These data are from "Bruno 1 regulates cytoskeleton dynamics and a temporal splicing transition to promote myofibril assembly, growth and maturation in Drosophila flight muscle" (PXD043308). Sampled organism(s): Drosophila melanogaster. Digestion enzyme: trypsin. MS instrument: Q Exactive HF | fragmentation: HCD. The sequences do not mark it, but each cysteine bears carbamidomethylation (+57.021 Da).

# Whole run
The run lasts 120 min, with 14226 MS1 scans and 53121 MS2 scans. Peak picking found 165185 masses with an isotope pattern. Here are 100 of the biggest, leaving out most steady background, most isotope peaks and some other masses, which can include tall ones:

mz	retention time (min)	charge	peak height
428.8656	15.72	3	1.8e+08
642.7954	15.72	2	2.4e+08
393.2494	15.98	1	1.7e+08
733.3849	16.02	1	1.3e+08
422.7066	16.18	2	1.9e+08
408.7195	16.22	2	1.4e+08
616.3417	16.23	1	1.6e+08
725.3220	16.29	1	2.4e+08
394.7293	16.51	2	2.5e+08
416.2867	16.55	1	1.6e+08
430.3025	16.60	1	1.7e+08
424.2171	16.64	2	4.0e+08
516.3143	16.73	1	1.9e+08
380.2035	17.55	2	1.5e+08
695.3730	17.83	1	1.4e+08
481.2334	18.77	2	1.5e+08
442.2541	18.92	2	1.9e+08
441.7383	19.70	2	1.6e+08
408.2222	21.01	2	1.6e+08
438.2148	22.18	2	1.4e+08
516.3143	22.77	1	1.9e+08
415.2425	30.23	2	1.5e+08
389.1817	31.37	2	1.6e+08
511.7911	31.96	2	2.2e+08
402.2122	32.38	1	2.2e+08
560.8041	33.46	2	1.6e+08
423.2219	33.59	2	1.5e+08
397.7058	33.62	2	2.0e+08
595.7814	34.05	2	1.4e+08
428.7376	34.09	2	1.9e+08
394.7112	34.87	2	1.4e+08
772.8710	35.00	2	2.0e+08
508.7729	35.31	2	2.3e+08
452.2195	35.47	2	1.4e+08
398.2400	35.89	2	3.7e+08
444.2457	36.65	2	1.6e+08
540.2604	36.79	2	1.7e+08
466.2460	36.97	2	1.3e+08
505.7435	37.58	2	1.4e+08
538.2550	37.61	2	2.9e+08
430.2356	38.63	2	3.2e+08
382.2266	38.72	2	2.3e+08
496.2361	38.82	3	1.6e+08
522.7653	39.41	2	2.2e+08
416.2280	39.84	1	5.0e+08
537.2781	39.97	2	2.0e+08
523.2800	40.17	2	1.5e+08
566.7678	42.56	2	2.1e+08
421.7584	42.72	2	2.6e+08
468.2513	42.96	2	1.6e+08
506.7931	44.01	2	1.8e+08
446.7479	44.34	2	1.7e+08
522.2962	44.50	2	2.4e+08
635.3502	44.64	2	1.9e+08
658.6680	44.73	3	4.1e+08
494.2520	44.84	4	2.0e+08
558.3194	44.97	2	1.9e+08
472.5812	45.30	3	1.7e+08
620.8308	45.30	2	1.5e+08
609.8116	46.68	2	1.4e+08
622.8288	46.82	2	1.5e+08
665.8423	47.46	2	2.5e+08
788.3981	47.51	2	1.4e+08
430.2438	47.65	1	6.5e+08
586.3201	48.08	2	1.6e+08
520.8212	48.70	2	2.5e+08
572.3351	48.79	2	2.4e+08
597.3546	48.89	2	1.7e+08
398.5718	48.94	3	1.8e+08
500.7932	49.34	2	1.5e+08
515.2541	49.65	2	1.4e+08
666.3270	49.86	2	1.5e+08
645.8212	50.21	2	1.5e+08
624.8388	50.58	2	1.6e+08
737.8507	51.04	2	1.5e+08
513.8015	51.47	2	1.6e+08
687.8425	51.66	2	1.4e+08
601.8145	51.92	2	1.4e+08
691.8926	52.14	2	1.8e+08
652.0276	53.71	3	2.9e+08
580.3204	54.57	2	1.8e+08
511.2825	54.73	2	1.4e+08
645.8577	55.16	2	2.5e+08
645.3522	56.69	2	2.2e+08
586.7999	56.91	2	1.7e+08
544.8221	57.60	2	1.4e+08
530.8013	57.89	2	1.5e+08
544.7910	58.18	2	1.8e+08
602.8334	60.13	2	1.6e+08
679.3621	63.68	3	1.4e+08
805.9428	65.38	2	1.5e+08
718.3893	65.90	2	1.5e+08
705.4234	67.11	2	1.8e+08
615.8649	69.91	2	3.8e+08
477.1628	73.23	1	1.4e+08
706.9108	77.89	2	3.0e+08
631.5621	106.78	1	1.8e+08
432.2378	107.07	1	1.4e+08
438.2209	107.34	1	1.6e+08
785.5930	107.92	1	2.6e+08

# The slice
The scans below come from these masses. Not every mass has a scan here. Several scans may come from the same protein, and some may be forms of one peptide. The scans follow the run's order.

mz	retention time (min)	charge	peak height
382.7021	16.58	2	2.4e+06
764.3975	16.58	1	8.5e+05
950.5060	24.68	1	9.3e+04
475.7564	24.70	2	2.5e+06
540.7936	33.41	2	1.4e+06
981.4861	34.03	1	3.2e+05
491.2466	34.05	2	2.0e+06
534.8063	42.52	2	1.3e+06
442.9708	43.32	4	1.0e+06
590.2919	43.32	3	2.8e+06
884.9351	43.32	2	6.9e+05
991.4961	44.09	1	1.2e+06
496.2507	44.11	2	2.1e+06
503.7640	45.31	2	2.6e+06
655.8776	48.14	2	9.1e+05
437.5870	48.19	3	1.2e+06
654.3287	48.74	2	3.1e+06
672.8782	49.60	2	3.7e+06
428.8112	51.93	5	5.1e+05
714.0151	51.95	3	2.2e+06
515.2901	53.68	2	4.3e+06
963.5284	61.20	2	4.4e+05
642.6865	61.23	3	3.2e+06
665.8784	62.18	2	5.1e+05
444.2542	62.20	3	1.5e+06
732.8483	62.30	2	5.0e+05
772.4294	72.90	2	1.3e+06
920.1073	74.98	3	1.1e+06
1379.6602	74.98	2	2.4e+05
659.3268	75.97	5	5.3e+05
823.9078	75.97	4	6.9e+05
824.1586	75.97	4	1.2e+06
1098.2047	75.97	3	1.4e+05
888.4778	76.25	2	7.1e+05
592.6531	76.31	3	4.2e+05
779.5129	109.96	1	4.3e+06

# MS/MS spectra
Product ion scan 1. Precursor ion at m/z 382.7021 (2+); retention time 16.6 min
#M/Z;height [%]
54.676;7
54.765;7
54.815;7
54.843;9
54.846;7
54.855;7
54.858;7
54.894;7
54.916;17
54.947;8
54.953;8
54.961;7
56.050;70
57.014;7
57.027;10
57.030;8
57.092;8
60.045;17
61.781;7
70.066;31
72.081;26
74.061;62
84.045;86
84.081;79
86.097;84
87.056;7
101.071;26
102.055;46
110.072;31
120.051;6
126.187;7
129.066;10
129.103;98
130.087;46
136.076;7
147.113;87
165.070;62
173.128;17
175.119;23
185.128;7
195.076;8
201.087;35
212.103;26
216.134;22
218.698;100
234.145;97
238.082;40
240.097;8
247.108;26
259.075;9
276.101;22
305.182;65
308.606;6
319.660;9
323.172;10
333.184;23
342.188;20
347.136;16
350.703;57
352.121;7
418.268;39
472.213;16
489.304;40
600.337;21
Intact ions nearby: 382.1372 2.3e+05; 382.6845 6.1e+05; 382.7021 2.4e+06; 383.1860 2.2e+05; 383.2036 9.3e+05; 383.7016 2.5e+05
Fragment annotation:
129.103,y(1)-H2O
234.145,y(2)
147.113,y(1)
84.045,Q-NH3 immonium
86.097,L/I immonium
84.081,K-NH3 immonium
305.182,y(3)
350.703,parent-CH4SO²⁺
130.087,y(1)-NH3
489.304,y(5)
418.268,y(4)
212.103,b(2)-CH4SO
101.071,Q immonium
216.134,y(2)-H2O
276.101,b(2)
600.337,y(6)-NH3
60.045,S immonium
347.136,b(3)
259.075,b(2)-NH3
Peptide: M(ox)QAIASK
Probability correct: 99%
Alternatives: none in contention
Protein: Eukaryotic translation initiation factor 4G1, isoform B (eIF4G1, A8DZ29)

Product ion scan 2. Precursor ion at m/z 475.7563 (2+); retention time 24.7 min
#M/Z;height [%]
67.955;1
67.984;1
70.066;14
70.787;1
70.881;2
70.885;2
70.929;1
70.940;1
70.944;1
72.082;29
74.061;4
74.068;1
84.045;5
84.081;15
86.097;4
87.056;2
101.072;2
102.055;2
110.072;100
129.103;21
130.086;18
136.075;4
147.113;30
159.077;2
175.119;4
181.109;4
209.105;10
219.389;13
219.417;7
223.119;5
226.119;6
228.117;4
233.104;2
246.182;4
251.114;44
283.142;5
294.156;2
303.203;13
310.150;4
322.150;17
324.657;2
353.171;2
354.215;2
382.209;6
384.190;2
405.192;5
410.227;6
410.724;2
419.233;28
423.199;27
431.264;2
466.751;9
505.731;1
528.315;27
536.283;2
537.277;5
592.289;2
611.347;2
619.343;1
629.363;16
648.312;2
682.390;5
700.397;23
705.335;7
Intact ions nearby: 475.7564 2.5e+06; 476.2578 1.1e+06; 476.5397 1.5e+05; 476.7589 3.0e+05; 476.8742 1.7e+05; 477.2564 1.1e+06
Fragment annotation:
110.072,H immonium
251.114,b(2)
147.113,y(1)
72.082,V immonium
419.233,y(8)²⁺
423.199,b(4)
528.315,y(5)
700.397,y(7)
129.103,y(1)-H2O
130.086,y(1)-NH3
322.150,b(3)
629.363,y(6)
84.081,K-NH3 immonium
70.066,P immonium
303.203,y(3)
209.105,internal HA
466.751,parent-H2O²⁺
705.335,b(7)
226.119,internal PQ
382.209,internal PQGV
410.227,y(8)-H2O²⁺
84.045,Q-NH3 immonium
405.192,b(4)-H2O
682.390,y(7)-H2O
283.142,internal PQG
223.119,a(2)
246.182,y(2)
74.061,T immonium
181.109,internal HA-CO
310.150,internal HAT
648.312,b(6)
294.156,a(3)
353.171,b(7)²⁺
324.657,b(6)²⁺
431.264,y(4)
233.104,b(2)-H2O
101.072,Q immonium
410.724,y(8)-NH3²⁺
384.190,internal TPQG
611.347,y(6)-H2O
Peptide: (ac)-AHATPQGVK
Probability correct: 99%
Alternatives: none in contention
Protein: Large ribosomal subunit protein bL28m (mRpL28, Q9VMX0)

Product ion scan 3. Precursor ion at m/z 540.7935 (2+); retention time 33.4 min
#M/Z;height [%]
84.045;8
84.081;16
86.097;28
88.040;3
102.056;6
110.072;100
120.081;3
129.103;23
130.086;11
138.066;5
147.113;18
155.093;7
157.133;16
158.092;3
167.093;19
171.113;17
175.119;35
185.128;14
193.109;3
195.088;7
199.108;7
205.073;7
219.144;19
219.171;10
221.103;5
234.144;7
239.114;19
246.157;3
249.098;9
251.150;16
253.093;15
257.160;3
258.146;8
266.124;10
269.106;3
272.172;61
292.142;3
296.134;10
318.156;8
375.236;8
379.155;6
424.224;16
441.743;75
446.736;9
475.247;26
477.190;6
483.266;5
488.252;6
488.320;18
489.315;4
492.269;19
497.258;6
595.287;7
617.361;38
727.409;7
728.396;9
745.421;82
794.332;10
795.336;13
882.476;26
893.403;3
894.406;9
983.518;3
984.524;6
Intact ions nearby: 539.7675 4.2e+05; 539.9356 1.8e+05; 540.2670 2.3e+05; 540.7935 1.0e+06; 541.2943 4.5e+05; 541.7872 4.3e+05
Fragment annotation:
110.072,H immonium
745.421,y(6)
441.743,y(7)²⁺
617.361,y(5)
175.119,y(1)
86.097,L/I immonium
882.476,y(7)
492.269,y(8)²⁺
239.114,internal TH
488.320,y(4)
171.113,a(2)
266.124,internal HQ
728.396,y(6)-NH3
318.156,b(3)-H2O
375.236,y(3)
84.045,E-H2O immonium
199.108,b(2)
727.409,y(6)-H2O
102.056,E immonium
221.103,internal TH-H2O
483.266,y(8)-H2O²⁺
158.092,y(1)-NH3
Peptide: PTHQELSLR
Probability correct: 99%
Alternatives: none in contention
Protein: Eukaryotic translation initiation factor 4G1, isoform B (eIF4G1, A8DZ29)

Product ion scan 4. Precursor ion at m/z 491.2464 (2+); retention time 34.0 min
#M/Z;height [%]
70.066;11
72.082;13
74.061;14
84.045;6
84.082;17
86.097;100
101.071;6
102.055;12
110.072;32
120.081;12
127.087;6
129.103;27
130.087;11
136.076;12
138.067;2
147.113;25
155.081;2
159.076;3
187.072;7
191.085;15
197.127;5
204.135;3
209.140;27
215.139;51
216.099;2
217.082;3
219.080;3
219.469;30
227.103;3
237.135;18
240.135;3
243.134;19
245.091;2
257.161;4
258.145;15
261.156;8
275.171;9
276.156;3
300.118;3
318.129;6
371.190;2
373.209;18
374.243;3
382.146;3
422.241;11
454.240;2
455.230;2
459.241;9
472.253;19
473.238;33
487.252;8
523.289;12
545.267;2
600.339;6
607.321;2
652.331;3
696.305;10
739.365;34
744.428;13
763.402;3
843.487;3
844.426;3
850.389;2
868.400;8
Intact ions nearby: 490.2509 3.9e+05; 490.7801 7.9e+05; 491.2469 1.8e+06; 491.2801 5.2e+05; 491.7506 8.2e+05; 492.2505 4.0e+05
Fragment annotation:
86.097,L/I immonium
215.139,a(2)
739.365,y(6)
129.103,y(1)-H2O
147.113,y(1)
243.134,b(2)
84.082,K-NH3 immonium
258.145,y(2)-NH3
74.061,T immonium
523.289,y(4)
102.055,E immonium
120.081,F immonium
130.087,y(1)-NH3
422.241,y(3)
275.171,y(2)
868.400,y(7)
84.045,E-H2O immonium
101.071,Q immonium
318.129,internal SET
257.161,y(2)-H2O
300.118,internal SET-H2O
217.082,internal ES
652.331,y(5)
850.389,y(7)-H2O
Peptide: LESETFQK
Probability correct: 99%
Alternatives: none in contention
Protein: Eukaryotic translation initiation factor 4G1, isoform B (eIF4G1, A8DZ29)
Likely co-fragmented peptide: M(ox)AYINPEK, 2+, precursor 491.24. Ions: b(2) 219.080, y(2) 276.156, y(3) 373.209, b(3) 382.146, y(4) 487.252, y(5) 600.339, y(6) 763.402

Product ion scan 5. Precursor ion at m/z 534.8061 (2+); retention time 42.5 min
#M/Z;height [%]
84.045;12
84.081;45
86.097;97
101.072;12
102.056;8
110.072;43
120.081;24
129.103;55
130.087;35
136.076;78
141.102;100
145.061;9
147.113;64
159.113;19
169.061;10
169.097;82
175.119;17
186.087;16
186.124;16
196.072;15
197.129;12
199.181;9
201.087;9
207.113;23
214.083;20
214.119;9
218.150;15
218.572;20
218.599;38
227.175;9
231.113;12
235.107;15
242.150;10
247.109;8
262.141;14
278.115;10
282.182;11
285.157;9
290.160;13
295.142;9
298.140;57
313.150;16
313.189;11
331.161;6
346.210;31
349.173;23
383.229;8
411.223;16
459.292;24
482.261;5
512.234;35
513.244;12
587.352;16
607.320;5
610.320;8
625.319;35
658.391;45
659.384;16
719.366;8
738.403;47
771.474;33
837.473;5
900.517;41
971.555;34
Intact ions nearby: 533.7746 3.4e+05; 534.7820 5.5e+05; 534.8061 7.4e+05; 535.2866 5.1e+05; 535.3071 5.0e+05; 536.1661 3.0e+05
Fragment annotation:
141.102,a(2)
86.097,L/I immonium
169.097,b(2)
147.113,y(1)
298.140,b(3)
129.103,y(1)-H2O
658.391,y(7)
84.081,K-NH3 immonium
900.517,y(9)
130.087,y(1)-NH3
971.555,y(10)
771.474,y(8)
346.210,y(4)
459.292,y(5)
587.352,y(6)
411.223,b(4)
218.150,y(2)
84.045,E-H2O immonium
101.072,Q immonium
313.189,internal LAQ
242.150,internal QI
201.087,internal AE
610.320,b(6)
102.056,E immonium
383.229,a(4)
482.261,b(5)
Peptide: PAELAQIGAAK
Probability correct: 90%
Alternatives: none in contention

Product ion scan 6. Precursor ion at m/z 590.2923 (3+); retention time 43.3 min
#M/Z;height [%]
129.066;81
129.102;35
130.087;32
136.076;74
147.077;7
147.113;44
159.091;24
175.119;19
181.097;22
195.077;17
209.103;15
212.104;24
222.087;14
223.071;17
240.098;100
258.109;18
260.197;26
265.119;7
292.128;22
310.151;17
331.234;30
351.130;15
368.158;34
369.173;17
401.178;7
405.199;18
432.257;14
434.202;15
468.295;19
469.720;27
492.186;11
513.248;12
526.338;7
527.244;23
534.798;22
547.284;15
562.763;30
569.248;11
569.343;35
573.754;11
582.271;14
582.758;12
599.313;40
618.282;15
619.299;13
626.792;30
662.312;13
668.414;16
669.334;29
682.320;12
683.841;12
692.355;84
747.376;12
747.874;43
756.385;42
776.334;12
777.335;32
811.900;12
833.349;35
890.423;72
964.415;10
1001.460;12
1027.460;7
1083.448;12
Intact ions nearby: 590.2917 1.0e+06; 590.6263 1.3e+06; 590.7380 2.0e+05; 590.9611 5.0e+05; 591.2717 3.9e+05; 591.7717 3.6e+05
Fragment annotation:
240.098,b(2)-H2O
692.355,y(11)²⁺
147.113,y(1)
747.874,y(12)-NH3²⁺
756.385,y(12)²⁺
599.313,y(10)²⁺
129.102,y(1)-H2O
569.343,y(5)
368.158,b(3)-H2O
130.087,y(1)-NH3
331.234,y(3)
260.197,y(2)
159.091,W immonium
534.798,y(9)²⁺
468.295,y(4)
258.109,b(2)
310.151,internal THA
668.414,y(6)
209.103,internal HA
683.841,y(11)-NH3²⁺
811.900,y(13)-NH3²⁺
1083.448,b(8)-H2O
747.376,y(12)-H2O²⁺
401.178,internal ERD
Peptide: EQQWERDEVTHAIK
Probability correct: 99%
Alternatives: none in contention
Protein: Large ribosomal subunit protein bL28m (mRpL28, Q9VMX0)

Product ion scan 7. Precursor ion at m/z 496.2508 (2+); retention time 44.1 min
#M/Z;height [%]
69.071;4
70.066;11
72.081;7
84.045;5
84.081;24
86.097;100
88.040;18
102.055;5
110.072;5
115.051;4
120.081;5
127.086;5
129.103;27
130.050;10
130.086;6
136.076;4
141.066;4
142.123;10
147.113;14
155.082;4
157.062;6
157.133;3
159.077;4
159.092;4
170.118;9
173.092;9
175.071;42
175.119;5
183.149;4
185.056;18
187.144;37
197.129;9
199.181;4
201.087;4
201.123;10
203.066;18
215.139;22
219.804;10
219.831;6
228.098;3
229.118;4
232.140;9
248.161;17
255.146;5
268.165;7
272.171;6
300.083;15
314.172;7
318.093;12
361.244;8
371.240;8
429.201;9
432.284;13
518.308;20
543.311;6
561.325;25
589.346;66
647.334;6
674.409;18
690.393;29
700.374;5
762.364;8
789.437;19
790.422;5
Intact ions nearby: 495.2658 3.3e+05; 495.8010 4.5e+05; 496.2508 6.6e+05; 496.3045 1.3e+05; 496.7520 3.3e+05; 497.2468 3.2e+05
Fragment annotation:
86.097,L/I immonium
175.071,a(2)
187.144,internal LT-CO
129.103,y(1)-H2O
561.325,y(5)
84.081,K-NH3 immonium
215.139,internal LT
789.437,y(7)
185.056,b(2)-H2O
203.066,b(2)
674.409,y(6)
88.040,a(1)
248.161,y(2)
300.083,b(3)-H2O
147.113,y(1)
432.284,y(4)
318.093,b(3)
201.123,internal DI-CO
197.129,internal LT-H2O
173.092,internal EA-CO
429.201,internal DIEA
361.244,y(3)
314.172,internal IEA
130.086,y(1)-NH3
543.311,y(5)-H2O
102.055,E immonium
84.045,E-H2O immonium
201.087,internal EA
229.118,internal DI
Peptide: DSDIEALTK
Probability correct: 99%
Alternatives: none in contention
Protein: Large ribosomal subunit protein bL28m (mRpL28, Q9VMX0)

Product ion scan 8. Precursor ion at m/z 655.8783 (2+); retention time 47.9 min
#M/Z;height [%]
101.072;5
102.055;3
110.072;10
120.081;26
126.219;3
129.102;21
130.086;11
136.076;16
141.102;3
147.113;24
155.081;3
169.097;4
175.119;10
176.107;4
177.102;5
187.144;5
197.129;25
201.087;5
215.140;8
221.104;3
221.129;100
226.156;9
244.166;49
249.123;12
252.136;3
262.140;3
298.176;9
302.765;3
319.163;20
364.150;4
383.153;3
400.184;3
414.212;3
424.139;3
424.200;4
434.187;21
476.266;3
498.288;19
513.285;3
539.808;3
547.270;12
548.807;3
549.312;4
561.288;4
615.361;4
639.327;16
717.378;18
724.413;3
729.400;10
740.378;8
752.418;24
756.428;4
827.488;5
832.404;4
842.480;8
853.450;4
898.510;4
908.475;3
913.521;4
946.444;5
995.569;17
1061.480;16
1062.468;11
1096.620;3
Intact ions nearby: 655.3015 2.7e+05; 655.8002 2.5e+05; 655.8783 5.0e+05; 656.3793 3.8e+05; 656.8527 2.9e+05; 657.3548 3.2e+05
Fragment annotation:
244.166,y(2)
197.129,b(2)-H2O
147.113,y(1)
129.102,y(1)-H2O
498.288,y(9)²⁺
995.569,y(9)
136.076,Y immonium
639.327,internal PAAVHY
130.086,y(1)-NH3
110.072,H immonium
298.176,b(3)-H2O
226.156,y(2)-H2O
215.140,b(2)
827.488,y(7)
187.144,a(2)
549.312,y(10)²⁺ iso1
898.510,y(8)
756.428,y(6)
548.807,y(10)²⁺
539.808,y(10)-H2O²⁺
1096.620,y(10)
513.285,internal VHYI
476.266,internal PAAVH
414.212,internal HYI
Peptide: LTTPAAVHYIPK
Probability correct: 99%
Alternatives: none in contention
Protein: Large ribosomal subunit protein bL28m (mRpL28, Q9VMX0)
Likely co-fragmented peptide: TFDNDGLIDGDK, 2+, precursor 655.30. Ions: b(2) 249.123, y(2) 262.140, y(3) 319.163, b(3) 364.150, y(4) 434.187, y(5) 547.270, y(7) 717.378, y(8) 832.404, y(9) 946.444, y(10) 1061.480

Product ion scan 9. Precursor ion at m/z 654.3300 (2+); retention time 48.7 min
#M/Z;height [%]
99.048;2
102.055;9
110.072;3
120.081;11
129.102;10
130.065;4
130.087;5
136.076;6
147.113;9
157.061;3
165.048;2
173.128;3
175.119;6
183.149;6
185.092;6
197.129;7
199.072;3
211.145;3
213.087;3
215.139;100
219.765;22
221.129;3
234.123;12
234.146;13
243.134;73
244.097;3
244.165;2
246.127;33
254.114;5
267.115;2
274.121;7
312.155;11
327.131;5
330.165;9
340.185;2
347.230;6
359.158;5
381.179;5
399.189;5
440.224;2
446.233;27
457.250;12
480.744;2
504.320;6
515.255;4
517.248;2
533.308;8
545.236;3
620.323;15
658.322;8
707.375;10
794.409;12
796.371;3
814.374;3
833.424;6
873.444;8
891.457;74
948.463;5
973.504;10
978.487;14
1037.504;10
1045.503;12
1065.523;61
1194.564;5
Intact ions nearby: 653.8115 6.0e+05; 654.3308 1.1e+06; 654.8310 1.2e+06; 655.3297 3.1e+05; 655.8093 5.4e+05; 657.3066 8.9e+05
Fragment annotation:
215.139,a(2)
891.457,y(8)
243.134,b(2)
1065.523,y(10)
446.233,y(8)²⁺
978.487,y(9)
234.146,y(2)
794.409,y(7)
312.155,b(3)-H2O
129.102,y(1)-H2O
707.375,y(6)
147.113,y(1)
102.055,E immonium
330.165,b(3)
533.308,y(4)
873.444,y(8)-H2O
658.322,internal PSSSWL
274.121,internal SW
347.230,y(3)
185.092,internal SP
399.189,b(4)-H2O
1194.564,y(11)
130.087,y(1)-NH3
359.158,internal SSPS
545.236,internal PSSSW
480.744,y(9)-H2O²⁺
Peptide: LESSPSSSWLSK
Probability correct: 99%
Alternatives: none in contention
Protein: Large ribosomal subunit protein bL28m (mRpL28, Q9VMX0)

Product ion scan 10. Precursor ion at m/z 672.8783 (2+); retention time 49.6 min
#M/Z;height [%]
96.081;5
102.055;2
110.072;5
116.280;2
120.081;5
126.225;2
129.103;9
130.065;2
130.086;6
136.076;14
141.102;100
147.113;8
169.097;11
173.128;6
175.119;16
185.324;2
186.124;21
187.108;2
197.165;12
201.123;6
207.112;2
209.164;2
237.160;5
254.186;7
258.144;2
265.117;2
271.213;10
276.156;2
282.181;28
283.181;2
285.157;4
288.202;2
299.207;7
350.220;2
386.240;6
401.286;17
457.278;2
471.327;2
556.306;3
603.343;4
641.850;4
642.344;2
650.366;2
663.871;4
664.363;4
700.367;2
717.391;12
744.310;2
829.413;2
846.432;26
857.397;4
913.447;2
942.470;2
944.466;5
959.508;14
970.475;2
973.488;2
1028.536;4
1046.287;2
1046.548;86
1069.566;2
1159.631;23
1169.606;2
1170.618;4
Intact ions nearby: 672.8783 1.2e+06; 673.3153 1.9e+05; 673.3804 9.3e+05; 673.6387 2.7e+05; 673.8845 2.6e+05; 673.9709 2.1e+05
Fragment annotation:
1046.548,y(10)
282.181,b(3)-NH3
846.432,y(8)
1159.631,y(11)
186.124,b(2)
175.119,y(1)
959.508,y(9)
169.097,b(2)-NH3
271.213,a(3)
299.207,b(3)
173.128,internal LS-CO
201.123,internal LS
386.240,b(4)
1028.536,y(10)-H2O
663.871,parent-H2O²⁺
664.363,parent-NH3²⁺
102.055,E immonium
829.413,y(8)-NH3
Peptide: GKLSLVDLAGSER
Probability correct: 90%
Alternatives: none in contention
Protein: Kinesin-like protein (Kif3C, Q9V4A1)

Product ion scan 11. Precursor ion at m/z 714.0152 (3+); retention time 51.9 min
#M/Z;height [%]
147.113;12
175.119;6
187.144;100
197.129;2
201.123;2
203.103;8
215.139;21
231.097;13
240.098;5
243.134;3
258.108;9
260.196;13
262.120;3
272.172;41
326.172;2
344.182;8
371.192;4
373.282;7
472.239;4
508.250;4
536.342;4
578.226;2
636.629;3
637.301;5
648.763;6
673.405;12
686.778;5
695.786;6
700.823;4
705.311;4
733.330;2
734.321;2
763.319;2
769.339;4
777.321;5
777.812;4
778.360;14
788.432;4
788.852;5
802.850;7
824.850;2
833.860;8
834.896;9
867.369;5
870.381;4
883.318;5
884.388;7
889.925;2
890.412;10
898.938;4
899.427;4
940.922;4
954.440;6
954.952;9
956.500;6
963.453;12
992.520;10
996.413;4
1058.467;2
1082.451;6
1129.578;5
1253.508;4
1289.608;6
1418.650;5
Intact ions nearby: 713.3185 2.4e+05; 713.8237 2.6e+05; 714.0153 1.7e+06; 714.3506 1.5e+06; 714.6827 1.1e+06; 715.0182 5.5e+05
Fragment annotation:
187.144,y(3)²⁺
215.139,b(2)
778.360,y(12)²⁺
260.196,y(2)
963.453,y(15)²⁺
673.405,y(5)
147.113,y(1)
890.412,y(14)-NH3²⁺
992.520,y(8)
834.896,y(13)²⁺
258.108,internal EQ
954.952,y(15)-NH3²⁺
344.182,b(3)
373.282,y(3)
802.850,b(13)²⁺
884.388,b(14)²⁺
954.440,y(15)-H2O²⁺
1289.608,y(10)
240.098,internal EQ-H2O
1418.650,y(11)
1129.578,y(9)
536.342,y(4)
371.192,internal LEQ
700.823,y(11)-H2O²⁺
940.922,b(15)²⁺
472.239,b(4)
508.250,internal EQIH
898.938,y(14)²⁺
788.432,y(6)
243.134,internal LE
889.925,y(14)-H2O²⁺
326.172,b(3)-H2O
734.321,b(12)²⁺
197.129,b(2)-H2O
Peptide: TLEQIHECHGFDHYLLK
Probability correct: 99%
Alternatives: none in contention
Protein: Large ribosomal subunit protein bL28m (mRpL28, Q9VMX0)

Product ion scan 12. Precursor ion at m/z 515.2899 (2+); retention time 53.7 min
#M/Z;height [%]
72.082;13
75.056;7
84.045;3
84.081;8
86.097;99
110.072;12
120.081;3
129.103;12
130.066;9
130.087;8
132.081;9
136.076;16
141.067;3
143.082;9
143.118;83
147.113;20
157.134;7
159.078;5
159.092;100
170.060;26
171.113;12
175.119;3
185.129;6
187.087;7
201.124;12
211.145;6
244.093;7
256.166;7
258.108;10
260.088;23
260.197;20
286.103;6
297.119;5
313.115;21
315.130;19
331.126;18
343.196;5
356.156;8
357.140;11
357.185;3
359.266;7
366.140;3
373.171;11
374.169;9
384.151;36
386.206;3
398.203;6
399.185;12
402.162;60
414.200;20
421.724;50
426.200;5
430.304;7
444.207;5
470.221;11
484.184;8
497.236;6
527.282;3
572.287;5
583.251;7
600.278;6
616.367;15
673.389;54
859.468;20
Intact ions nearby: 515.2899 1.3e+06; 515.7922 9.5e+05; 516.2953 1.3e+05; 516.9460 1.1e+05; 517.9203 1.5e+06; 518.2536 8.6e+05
Fragment annotation:
159.092,W immonium
86.097,L/I immonium
143.118,a(2)
673.389,y(7)
421.724,y(8)-NH3²⁺
147.113,y(1)
859.468,y(8)
260.197,y(2)
315.130,internal GGEA
616.367,y(6)
72.082,V immonium
171.113,b(2)
129.103,y(1)-H2O
258.108,internal GEA
130.087,y(1)-NH3
84.081,K-NH3 immonium
430.304,y(4)
244.093,internal GGE
359.266,y(3)
600.278,b(6)
572.287,a(6)
84.045,E-H2O immonium
Peptide: GIWGGEAVIK
Probability correct: 99%
Alternatives: none in contention
Protein: Large ribosomal subunit protein bL28m (mRpL28, Q9VMX0)

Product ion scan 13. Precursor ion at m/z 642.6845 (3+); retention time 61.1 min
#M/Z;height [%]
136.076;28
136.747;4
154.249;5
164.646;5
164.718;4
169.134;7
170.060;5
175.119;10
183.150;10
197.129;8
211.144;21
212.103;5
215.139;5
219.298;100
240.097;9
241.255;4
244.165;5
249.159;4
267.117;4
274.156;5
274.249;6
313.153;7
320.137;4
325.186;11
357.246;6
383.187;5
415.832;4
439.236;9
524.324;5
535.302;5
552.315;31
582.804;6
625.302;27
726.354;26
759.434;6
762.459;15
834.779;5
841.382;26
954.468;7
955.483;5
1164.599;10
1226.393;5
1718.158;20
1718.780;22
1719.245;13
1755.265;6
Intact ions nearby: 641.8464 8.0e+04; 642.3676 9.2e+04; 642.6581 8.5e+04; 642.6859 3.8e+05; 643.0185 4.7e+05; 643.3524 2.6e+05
Fragment annotation:
552.315,b(5)
625.302,y(5)
841.382,y(7)
726.354,y(6)
762.459,b(7)
325.186,b(3)
175.119,y(1)
1164.599,y(10)
439.236,b(4)
197.129,b(2)
313.153,y(5)²⁺
169.134,a(2)
954.468,y(8)
582.804,y(10)²⁺
Peptide: PVQNIPLPLIDTPESHR
Probability correct: 99%
Alternatives: none in contention
Protein: Large ribosomal subunit protein bL28m (mRpL28, Q9VMX0)

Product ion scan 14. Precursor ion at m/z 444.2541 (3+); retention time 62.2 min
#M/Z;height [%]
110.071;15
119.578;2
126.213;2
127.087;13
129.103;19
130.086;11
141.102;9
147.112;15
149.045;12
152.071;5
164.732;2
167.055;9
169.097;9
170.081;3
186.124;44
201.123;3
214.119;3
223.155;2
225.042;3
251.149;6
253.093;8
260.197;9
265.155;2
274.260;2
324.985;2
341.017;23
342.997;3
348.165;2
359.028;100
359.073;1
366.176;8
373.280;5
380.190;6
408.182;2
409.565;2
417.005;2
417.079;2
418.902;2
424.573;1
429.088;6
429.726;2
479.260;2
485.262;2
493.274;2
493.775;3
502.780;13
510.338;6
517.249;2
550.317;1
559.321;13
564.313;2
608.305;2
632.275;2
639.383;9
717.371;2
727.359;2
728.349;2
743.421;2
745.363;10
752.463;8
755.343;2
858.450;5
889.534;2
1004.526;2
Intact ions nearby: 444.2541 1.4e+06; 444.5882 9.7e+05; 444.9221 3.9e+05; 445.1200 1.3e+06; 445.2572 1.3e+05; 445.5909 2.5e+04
Fragment annotation:
186.124,a(2)
129.103,y(1)-H2O
147.112,y(1)
110.071,H immonium
502.780,y(8)²⁺
559.321,y(9)²⁺
130.086,y(1)-NH3
260.197,y(2)
639.383,y(5)
366.176,internal IDH
752.463,y(6)
380.190,internal HIE
510.338,y(4)
373.280,y(3)
493.775,y(8)-H2O²⁺
214.119,b(2)
493.274,internal IEHL
889.534,y(7)
479.260,internal IDHI
517.249,internal HIEH
550.317,y(9)-H2O²⁺
Peptide: NVIDHIEHLLK
Probability correct: 99%
Alternatives: none in contention
Protein: Eukaryotic translation initiation factor 4G1, isoform B (eIF4G1, A8DZ29)

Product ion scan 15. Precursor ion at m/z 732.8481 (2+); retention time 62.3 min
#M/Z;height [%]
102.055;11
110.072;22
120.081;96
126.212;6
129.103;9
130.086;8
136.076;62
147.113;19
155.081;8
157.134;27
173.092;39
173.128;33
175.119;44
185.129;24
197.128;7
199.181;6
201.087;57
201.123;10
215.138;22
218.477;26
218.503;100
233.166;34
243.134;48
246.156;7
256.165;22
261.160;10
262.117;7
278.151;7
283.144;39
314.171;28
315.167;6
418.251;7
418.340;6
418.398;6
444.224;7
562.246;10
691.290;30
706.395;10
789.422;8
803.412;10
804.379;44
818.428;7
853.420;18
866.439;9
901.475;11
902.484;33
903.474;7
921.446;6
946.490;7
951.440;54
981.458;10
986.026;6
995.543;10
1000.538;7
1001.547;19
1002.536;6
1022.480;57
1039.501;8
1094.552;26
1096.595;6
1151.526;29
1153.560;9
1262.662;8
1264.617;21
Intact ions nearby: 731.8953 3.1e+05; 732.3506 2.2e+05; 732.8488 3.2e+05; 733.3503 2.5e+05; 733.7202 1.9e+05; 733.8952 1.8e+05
Fragment annotation:
120.081,F immonium
1022.480,y(8)
201.087,b(2)
951.440,y(7)
175.119,y(1)
804.379,y(6)
173.092,a(2)
691.290,y(5)
1151.526,y(9)
314.171,b(3)
1264.617,y(10)
102.055,E immonium
562.246,y(4)
Peptide: AELEAFLEEEER
Probability correct: 99%
Alternatives: none in contention
Protein: Eukaryotic translation initiation factor 4G1, isoform B (eIF4G1, A8DZ29)

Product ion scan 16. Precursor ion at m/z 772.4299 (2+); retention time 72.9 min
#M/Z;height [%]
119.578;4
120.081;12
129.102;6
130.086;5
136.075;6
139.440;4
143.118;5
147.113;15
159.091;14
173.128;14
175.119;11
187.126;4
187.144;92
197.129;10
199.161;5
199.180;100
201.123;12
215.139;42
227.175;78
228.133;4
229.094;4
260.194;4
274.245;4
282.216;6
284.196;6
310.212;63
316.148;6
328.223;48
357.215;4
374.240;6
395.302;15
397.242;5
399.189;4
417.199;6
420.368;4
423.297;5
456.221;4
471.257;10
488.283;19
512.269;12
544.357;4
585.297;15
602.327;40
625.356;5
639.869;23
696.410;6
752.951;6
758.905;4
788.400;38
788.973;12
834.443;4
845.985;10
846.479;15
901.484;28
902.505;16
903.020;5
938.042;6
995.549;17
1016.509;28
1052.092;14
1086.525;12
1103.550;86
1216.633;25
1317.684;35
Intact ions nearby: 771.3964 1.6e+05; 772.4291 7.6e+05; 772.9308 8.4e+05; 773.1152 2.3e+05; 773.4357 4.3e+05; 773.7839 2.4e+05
Fragment annotation:
199.180,a(2)
187.144,internal LT-CO
1103.550,y(9)
227.175,b(2)
310.212,b(3)-H2O
328.223,b(3)
215.139,internal LT
602.327,y(5)
788.400,y(6)
1317.684,y(11)
1016.509,y(8)
901.484,y(7)
1216.633,y(10)
488.283,y(4)
147.113,y(1)
585.297,y(5)-NH3
159.091,W immonium
173.128,internal IS-CO
201.123,internal IS
1086.525,y(9)-NH3
197.129,internal LT-H2O
471.257,y(4)-NH3
129.102,y(1)-H2O
316.148,internal ISD
417.199,internal TISD
374.240,y(3)
130.086,y(1)-NH3
625.356,b(6)-H2O
423.297,b(4)-H2O
229.094,internal NN
260.194,y(2)
456.221,internal NNNL
228.133,internal NL
357.215,y(3)-NH3
Peptide: ILTISDLWNNNLK
Probability correct: 99%
Alternatives: none in contention
Protein: Eukaryotic translation initiation factor 4G1, isoform B (eIF4G1, A8DZ29)

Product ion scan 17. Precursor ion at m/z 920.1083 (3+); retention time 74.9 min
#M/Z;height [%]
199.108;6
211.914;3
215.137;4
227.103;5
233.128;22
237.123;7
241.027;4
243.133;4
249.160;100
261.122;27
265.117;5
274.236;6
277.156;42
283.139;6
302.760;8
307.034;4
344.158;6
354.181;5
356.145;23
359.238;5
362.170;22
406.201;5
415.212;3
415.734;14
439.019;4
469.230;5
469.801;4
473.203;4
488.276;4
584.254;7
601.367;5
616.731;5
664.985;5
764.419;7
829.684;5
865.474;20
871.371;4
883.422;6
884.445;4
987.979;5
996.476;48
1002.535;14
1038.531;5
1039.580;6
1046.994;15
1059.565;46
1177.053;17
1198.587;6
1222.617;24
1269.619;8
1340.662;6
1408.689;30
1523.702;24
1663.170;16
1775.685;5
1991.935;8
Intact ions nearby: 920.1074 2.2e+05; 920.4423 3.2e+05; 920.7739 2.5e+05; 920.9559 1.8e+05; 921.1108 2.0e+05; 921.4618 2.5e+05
Fragment annotation:
249.160,a(2)
996.476,y(16)²⁺
1059.565,y(9)
277.156,b(2)
1408.689,y(11)
261.122,internal PY
1523.702,y(12)
1222.617,y(10)
356.145,internal PEE
233.128,internal PY-CO
362.170,internal PYT
865.474,y(7)
1177.053,y(19)²⁺
1046.994,y(17)²⁺
1002.535,y(8)
1991.935,y(16)
764.419,y(6)
584.254,internal PEEID
237.123,internal YT-CO
883.422,y(14)²⁺
344.158,internal PYT-H2O
199.108,internal TP
227.103,internal EP
987.979,y(16)-NH3²⁺
265.117,internal YT
406.201,b(3)
359.238,y(3)
469.230,internal PEEI
601.367,y(5)
488.276,y(4)
243.133,internal LE
215.137,internal LE-CO
Peptide: YLEPYTPEEIDWYGHTYLEAIR
Probability correct: 99%
Alternatives: none in contention
Protein: Large ribosomal subunit protein bL28m (mRpL28, Q9VMX0)

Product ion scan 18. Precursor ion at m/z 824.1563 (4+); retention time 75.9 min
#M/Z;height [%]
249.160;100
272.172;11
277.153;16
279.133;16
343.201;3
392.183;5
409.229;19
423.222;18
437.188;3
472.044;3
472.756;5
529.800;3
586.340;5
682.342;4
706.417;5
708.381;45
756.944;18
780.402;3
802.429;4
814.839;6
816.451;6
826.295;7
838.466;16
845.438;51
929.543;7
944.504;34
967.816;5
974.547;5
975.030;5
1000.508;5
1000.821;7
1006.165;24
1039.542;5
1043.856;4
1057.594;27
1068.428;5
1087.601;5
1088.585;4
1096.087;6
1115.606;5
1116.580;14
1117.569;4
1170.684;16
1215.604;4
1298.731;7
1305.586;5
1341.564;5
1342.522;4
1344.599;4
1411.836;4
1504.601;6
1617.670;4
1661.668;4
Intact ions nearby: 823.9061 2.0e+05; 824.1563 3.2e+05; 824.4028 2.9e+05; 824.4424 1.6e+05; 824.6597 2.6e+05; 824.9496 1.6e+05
Fragment annotation:
249.160,a(2)
845.438,y(7)
708.381,y(6)
944.504,y(8)
1057.594,y(9)
1006.165,y(25)³⁺
409.229,y(3)
423.222,y(7)²⁺
756.944,y(13)²⁺
838.466,y(14)²⁺
277.153,b(2)
1170.684,y(10)
272.172,y(2)
1298.731,y(11)
1504.601,b(12)
1096.087,y(18)²⁺
472.756,y(8)²⁺
392.183,b(3)
706.417,y(12)²⁺
1039.542,y(17)²⁺
975.030,y(16)²⁺
967.816,y(24)³⁺
1215.604,b(20)-H2O²⁺
1411.836,y(12)
1043.856,y(26)³⁺
1617.670,b(13)
437.188,internal CLY
Peptide: YIDSNEDHQLECLYTLQLLVHGLEHPR picked at isotope +1
Probability correct: 90%
Alternatives: YIDSN(deam)EDHQLECLYTLQLLVHGLEHPR 5%
Protein: Eukaryotic translation initiation factor 4G1, isoform B (eIF4G1, A8DZ29)

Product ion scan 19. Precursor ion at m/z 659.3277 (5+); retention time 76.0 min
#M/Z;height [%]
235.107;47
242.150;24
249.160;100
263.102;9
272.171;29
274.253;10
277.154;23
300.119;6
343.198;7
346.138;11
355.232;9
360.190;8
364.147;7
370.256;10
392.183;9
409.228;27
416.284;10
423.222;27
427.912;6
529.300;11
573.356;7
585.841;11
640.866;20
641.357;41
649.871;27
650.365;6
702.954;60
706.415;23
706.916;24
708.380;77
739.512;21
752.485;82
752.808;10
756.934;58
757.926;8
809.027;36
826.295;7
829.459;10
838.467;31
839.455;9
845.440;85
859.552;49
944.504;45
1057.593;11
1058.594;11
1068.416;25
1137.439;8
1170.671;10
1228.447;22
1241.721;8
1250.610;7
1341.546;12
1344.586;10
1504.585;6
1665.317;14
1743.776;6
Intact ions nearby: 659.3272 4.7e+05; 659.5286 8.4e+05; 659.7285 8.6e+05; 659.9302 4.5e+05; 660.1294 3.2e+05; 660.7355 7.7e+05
Fragment annotation:
249.160,a(2)
845.440,y(7)
708.380,y(6)
756.934,y(13)²⁺
944.504,y(8)
641.357,y(11)-NH3²⁺
838.467,y(14)²⁺
272.171,y(2)
409.228,y(3)
423.222,y(7)²⁺
649.871,y(11)²⁺
242.150,internal QL
706.916,y(12)²⁺ iso1
277.154,b(2)
706.415,y(12)²⁺
640.866,y(11)-H2O²⁺
1058.594,y(9) iso1
529.300,y(9)²⁺
1057.593,y(9)
585.841,y(10)²⁺
752.808,b(12)²⁺
1170.671,y(10)
829.459,y(14)-H2O²⁺
1344.586,b(11)
355.232,internal LQL
392.183,b(3)
343.198,internal TLQ
1504.585,b(12)
650.365,y(16)³⁺
Peptide: YIDSNEDHQLECLYTLQLLVHGLEHPR
Probability correct: 99%
Alternatives: none in contention
Protein: Eukaryotic translation initiation factor 4G1, isoform B (eIF4G1, A8DZ29)

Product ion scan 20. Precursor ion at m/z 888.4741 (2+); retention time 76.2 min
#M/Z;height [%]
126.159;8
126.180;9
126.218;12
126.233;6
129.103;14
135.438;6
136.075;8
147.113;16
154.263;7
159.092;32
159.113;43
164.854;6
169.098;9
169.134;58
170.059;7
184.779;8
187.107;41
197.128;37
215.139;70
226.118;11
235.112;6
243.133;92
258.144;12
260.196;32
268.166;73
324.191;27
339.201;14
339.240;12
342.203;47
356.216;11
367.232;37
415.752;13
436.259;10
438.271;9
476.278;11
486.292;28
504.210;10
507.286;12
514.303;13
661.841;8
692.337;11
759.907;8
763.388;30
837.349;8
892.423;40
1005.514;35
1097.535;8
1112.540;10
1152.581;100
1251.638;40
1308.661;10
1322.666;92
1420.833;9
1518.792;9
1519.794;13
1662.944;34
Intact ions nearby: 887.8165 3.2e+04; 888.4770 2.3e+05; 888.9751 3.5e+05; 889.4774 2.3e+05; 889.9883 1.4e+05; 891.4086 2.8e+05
Fragment annotation:
1152.581,y(10)
243.133,internal IE
1322.666,y(12)
268.166,internal VAP
215.139,internal IE-CO
169.134,internal PV-CO
159.113,a(2)
187.107,b(2)
892.423,y(8)
1251.638,y(11)
197.128,internal PV
367.232,internal VAPV
1005.514,y(9)
260.196,y(2)
763.388,y(7)
147.113,y(1)
129.103,y(1)-H2O
339.201,internal APVA
1519.794,y(14) iso1
514.303,internal PVAVF
258.144,b(3)
507.286,b(6)-H2O
692.337,y(6)
476.278,y(4)
436.259,b(5)-H2O
1518.792,y(14)
169.098,b(2)-H2O
759.907,y(14)²⁺
661.841,y(12)²⁺
Peptide: SVAPVAVFIEASETDLK
Probability correct: 99%
Alternatives: none in contention
Protein: Eukaryotic translation initiation factor 4G1, isoform B (eIF4G1, A8DZ29)

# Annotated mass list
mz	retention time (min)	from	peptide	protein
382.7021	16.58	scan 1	M(ox)QAIASK	eIF4G1
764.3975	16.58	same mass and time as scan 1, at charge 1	M(ox)QAIASK	eIF4G1
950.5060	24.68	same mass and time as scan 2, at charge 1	(ac)-AHATPQGVK	mRpL28
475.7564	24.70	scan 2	(ac)-AHATPQGVK	mRpL28
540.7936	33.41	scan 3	PTHQELSLR	eIF4G1
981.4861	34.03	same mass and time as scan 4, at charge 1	LESETFQK	eIF4G1
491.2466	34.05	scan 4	LESETFQK	eIF4G1
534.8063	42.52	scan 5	PAELAQIGAAK	-
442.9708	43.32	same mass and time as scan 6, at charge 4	EQQWERDEVTHAIK	mRpL28
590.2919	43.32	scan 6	EQQWERDEVTHAIK	mRpL28
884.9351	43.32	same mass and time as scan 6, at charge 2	EQQWERDEVTHAIK	mRpL28
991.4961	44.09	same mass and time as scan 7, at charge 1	DSDIEALTK	mRpL28
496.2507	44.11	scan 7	DSDIEALTK	mRpL28
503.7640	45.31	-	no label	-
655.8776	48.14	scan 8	LTTPAAVHYIPK	mRpL28
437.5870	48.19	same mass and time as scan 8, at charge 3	LTTPAAVHYIPK	mRpL28
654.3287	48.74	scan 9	LESSPSSSWLSK	mRpL28
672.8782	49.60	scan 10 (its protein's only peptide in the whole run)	GKLSLVDLAGSER	Kif3C (rests on one peptide)
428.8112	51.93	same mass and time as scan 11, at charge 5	TLEQIHECHGFDHYLLK	mRpL28
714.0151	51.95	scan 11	TLEQIHECHGFDHYLLK	mRpL28
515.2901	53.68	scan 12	GIWGGEAVIK	mRpL28
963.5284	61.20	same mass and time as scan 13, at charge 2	PVQNIPLPLIDTPESHR	mRpL28
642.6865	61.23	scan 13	PVQNIPLPLIDTPESHR	mRpL28
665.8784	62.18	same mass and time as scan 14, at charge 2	NVIDHIEHLLK	eIF4G1
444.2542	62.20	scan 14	NVIDHIEHLLK	eIF4G1
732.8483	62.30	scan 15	AELEAFLEEEER	eIF4G1
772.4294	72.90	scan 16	ILTISDLWNNNLK	eIF4G1
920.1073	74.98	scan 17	YLEPYTPEEIDWYGHTYLEAIR	mRpL28
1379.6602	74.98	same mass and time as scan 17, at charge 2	YLEPYTPEEIDWYGHTYLEAIR	mRpL28
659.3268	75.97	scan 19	YIDSNEDHQLECLYTLQLLVHGLEHPR	eIF4G1
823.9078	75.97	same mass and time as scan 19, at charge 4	YIDSNEDHQLECLYTLQLLVHGLEHPR	eIF4G1
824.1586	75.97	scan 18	YIDSNEDHQLECLYTLQLLVHGLEHPR picked at isotope +1	eIF4G1
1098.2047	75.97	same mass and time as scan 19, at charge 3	YIDSNEDHQLECLYTLQLLVHGLEHPR	eIF4G1
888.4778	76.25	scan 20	SVAPVAVFIEASETDLK	eIF4G1
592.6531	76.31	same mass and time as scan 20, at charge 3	SVAPVAVFIEASETDLK	eIF4G1
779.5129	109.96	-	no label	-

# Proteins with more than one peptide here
- Scans 1, 3, 4, 14, 15, 16, 18, 19 and 20: 8 peptides of Eukaryotic translation initiation factor 4G1, isoform B (eIF4G1, A8DZ29). These scans cover residues 754-762, 1129-1140, 1220-1226, 1544-1560, 1675-1687, 1768-1778, 1823-1830 and 1839-1865 of its 1919 residues.
- Scans 2, 6, 7, 8, 9, 11, 12, 13 and 17: 9 peptides of Large ribosomal subunit protein bL28m (mRpL28, Q9VMX0). These scans cover residues 2-10, 42-94, 136-152, 198-219 and 273-293 of its 302 residues.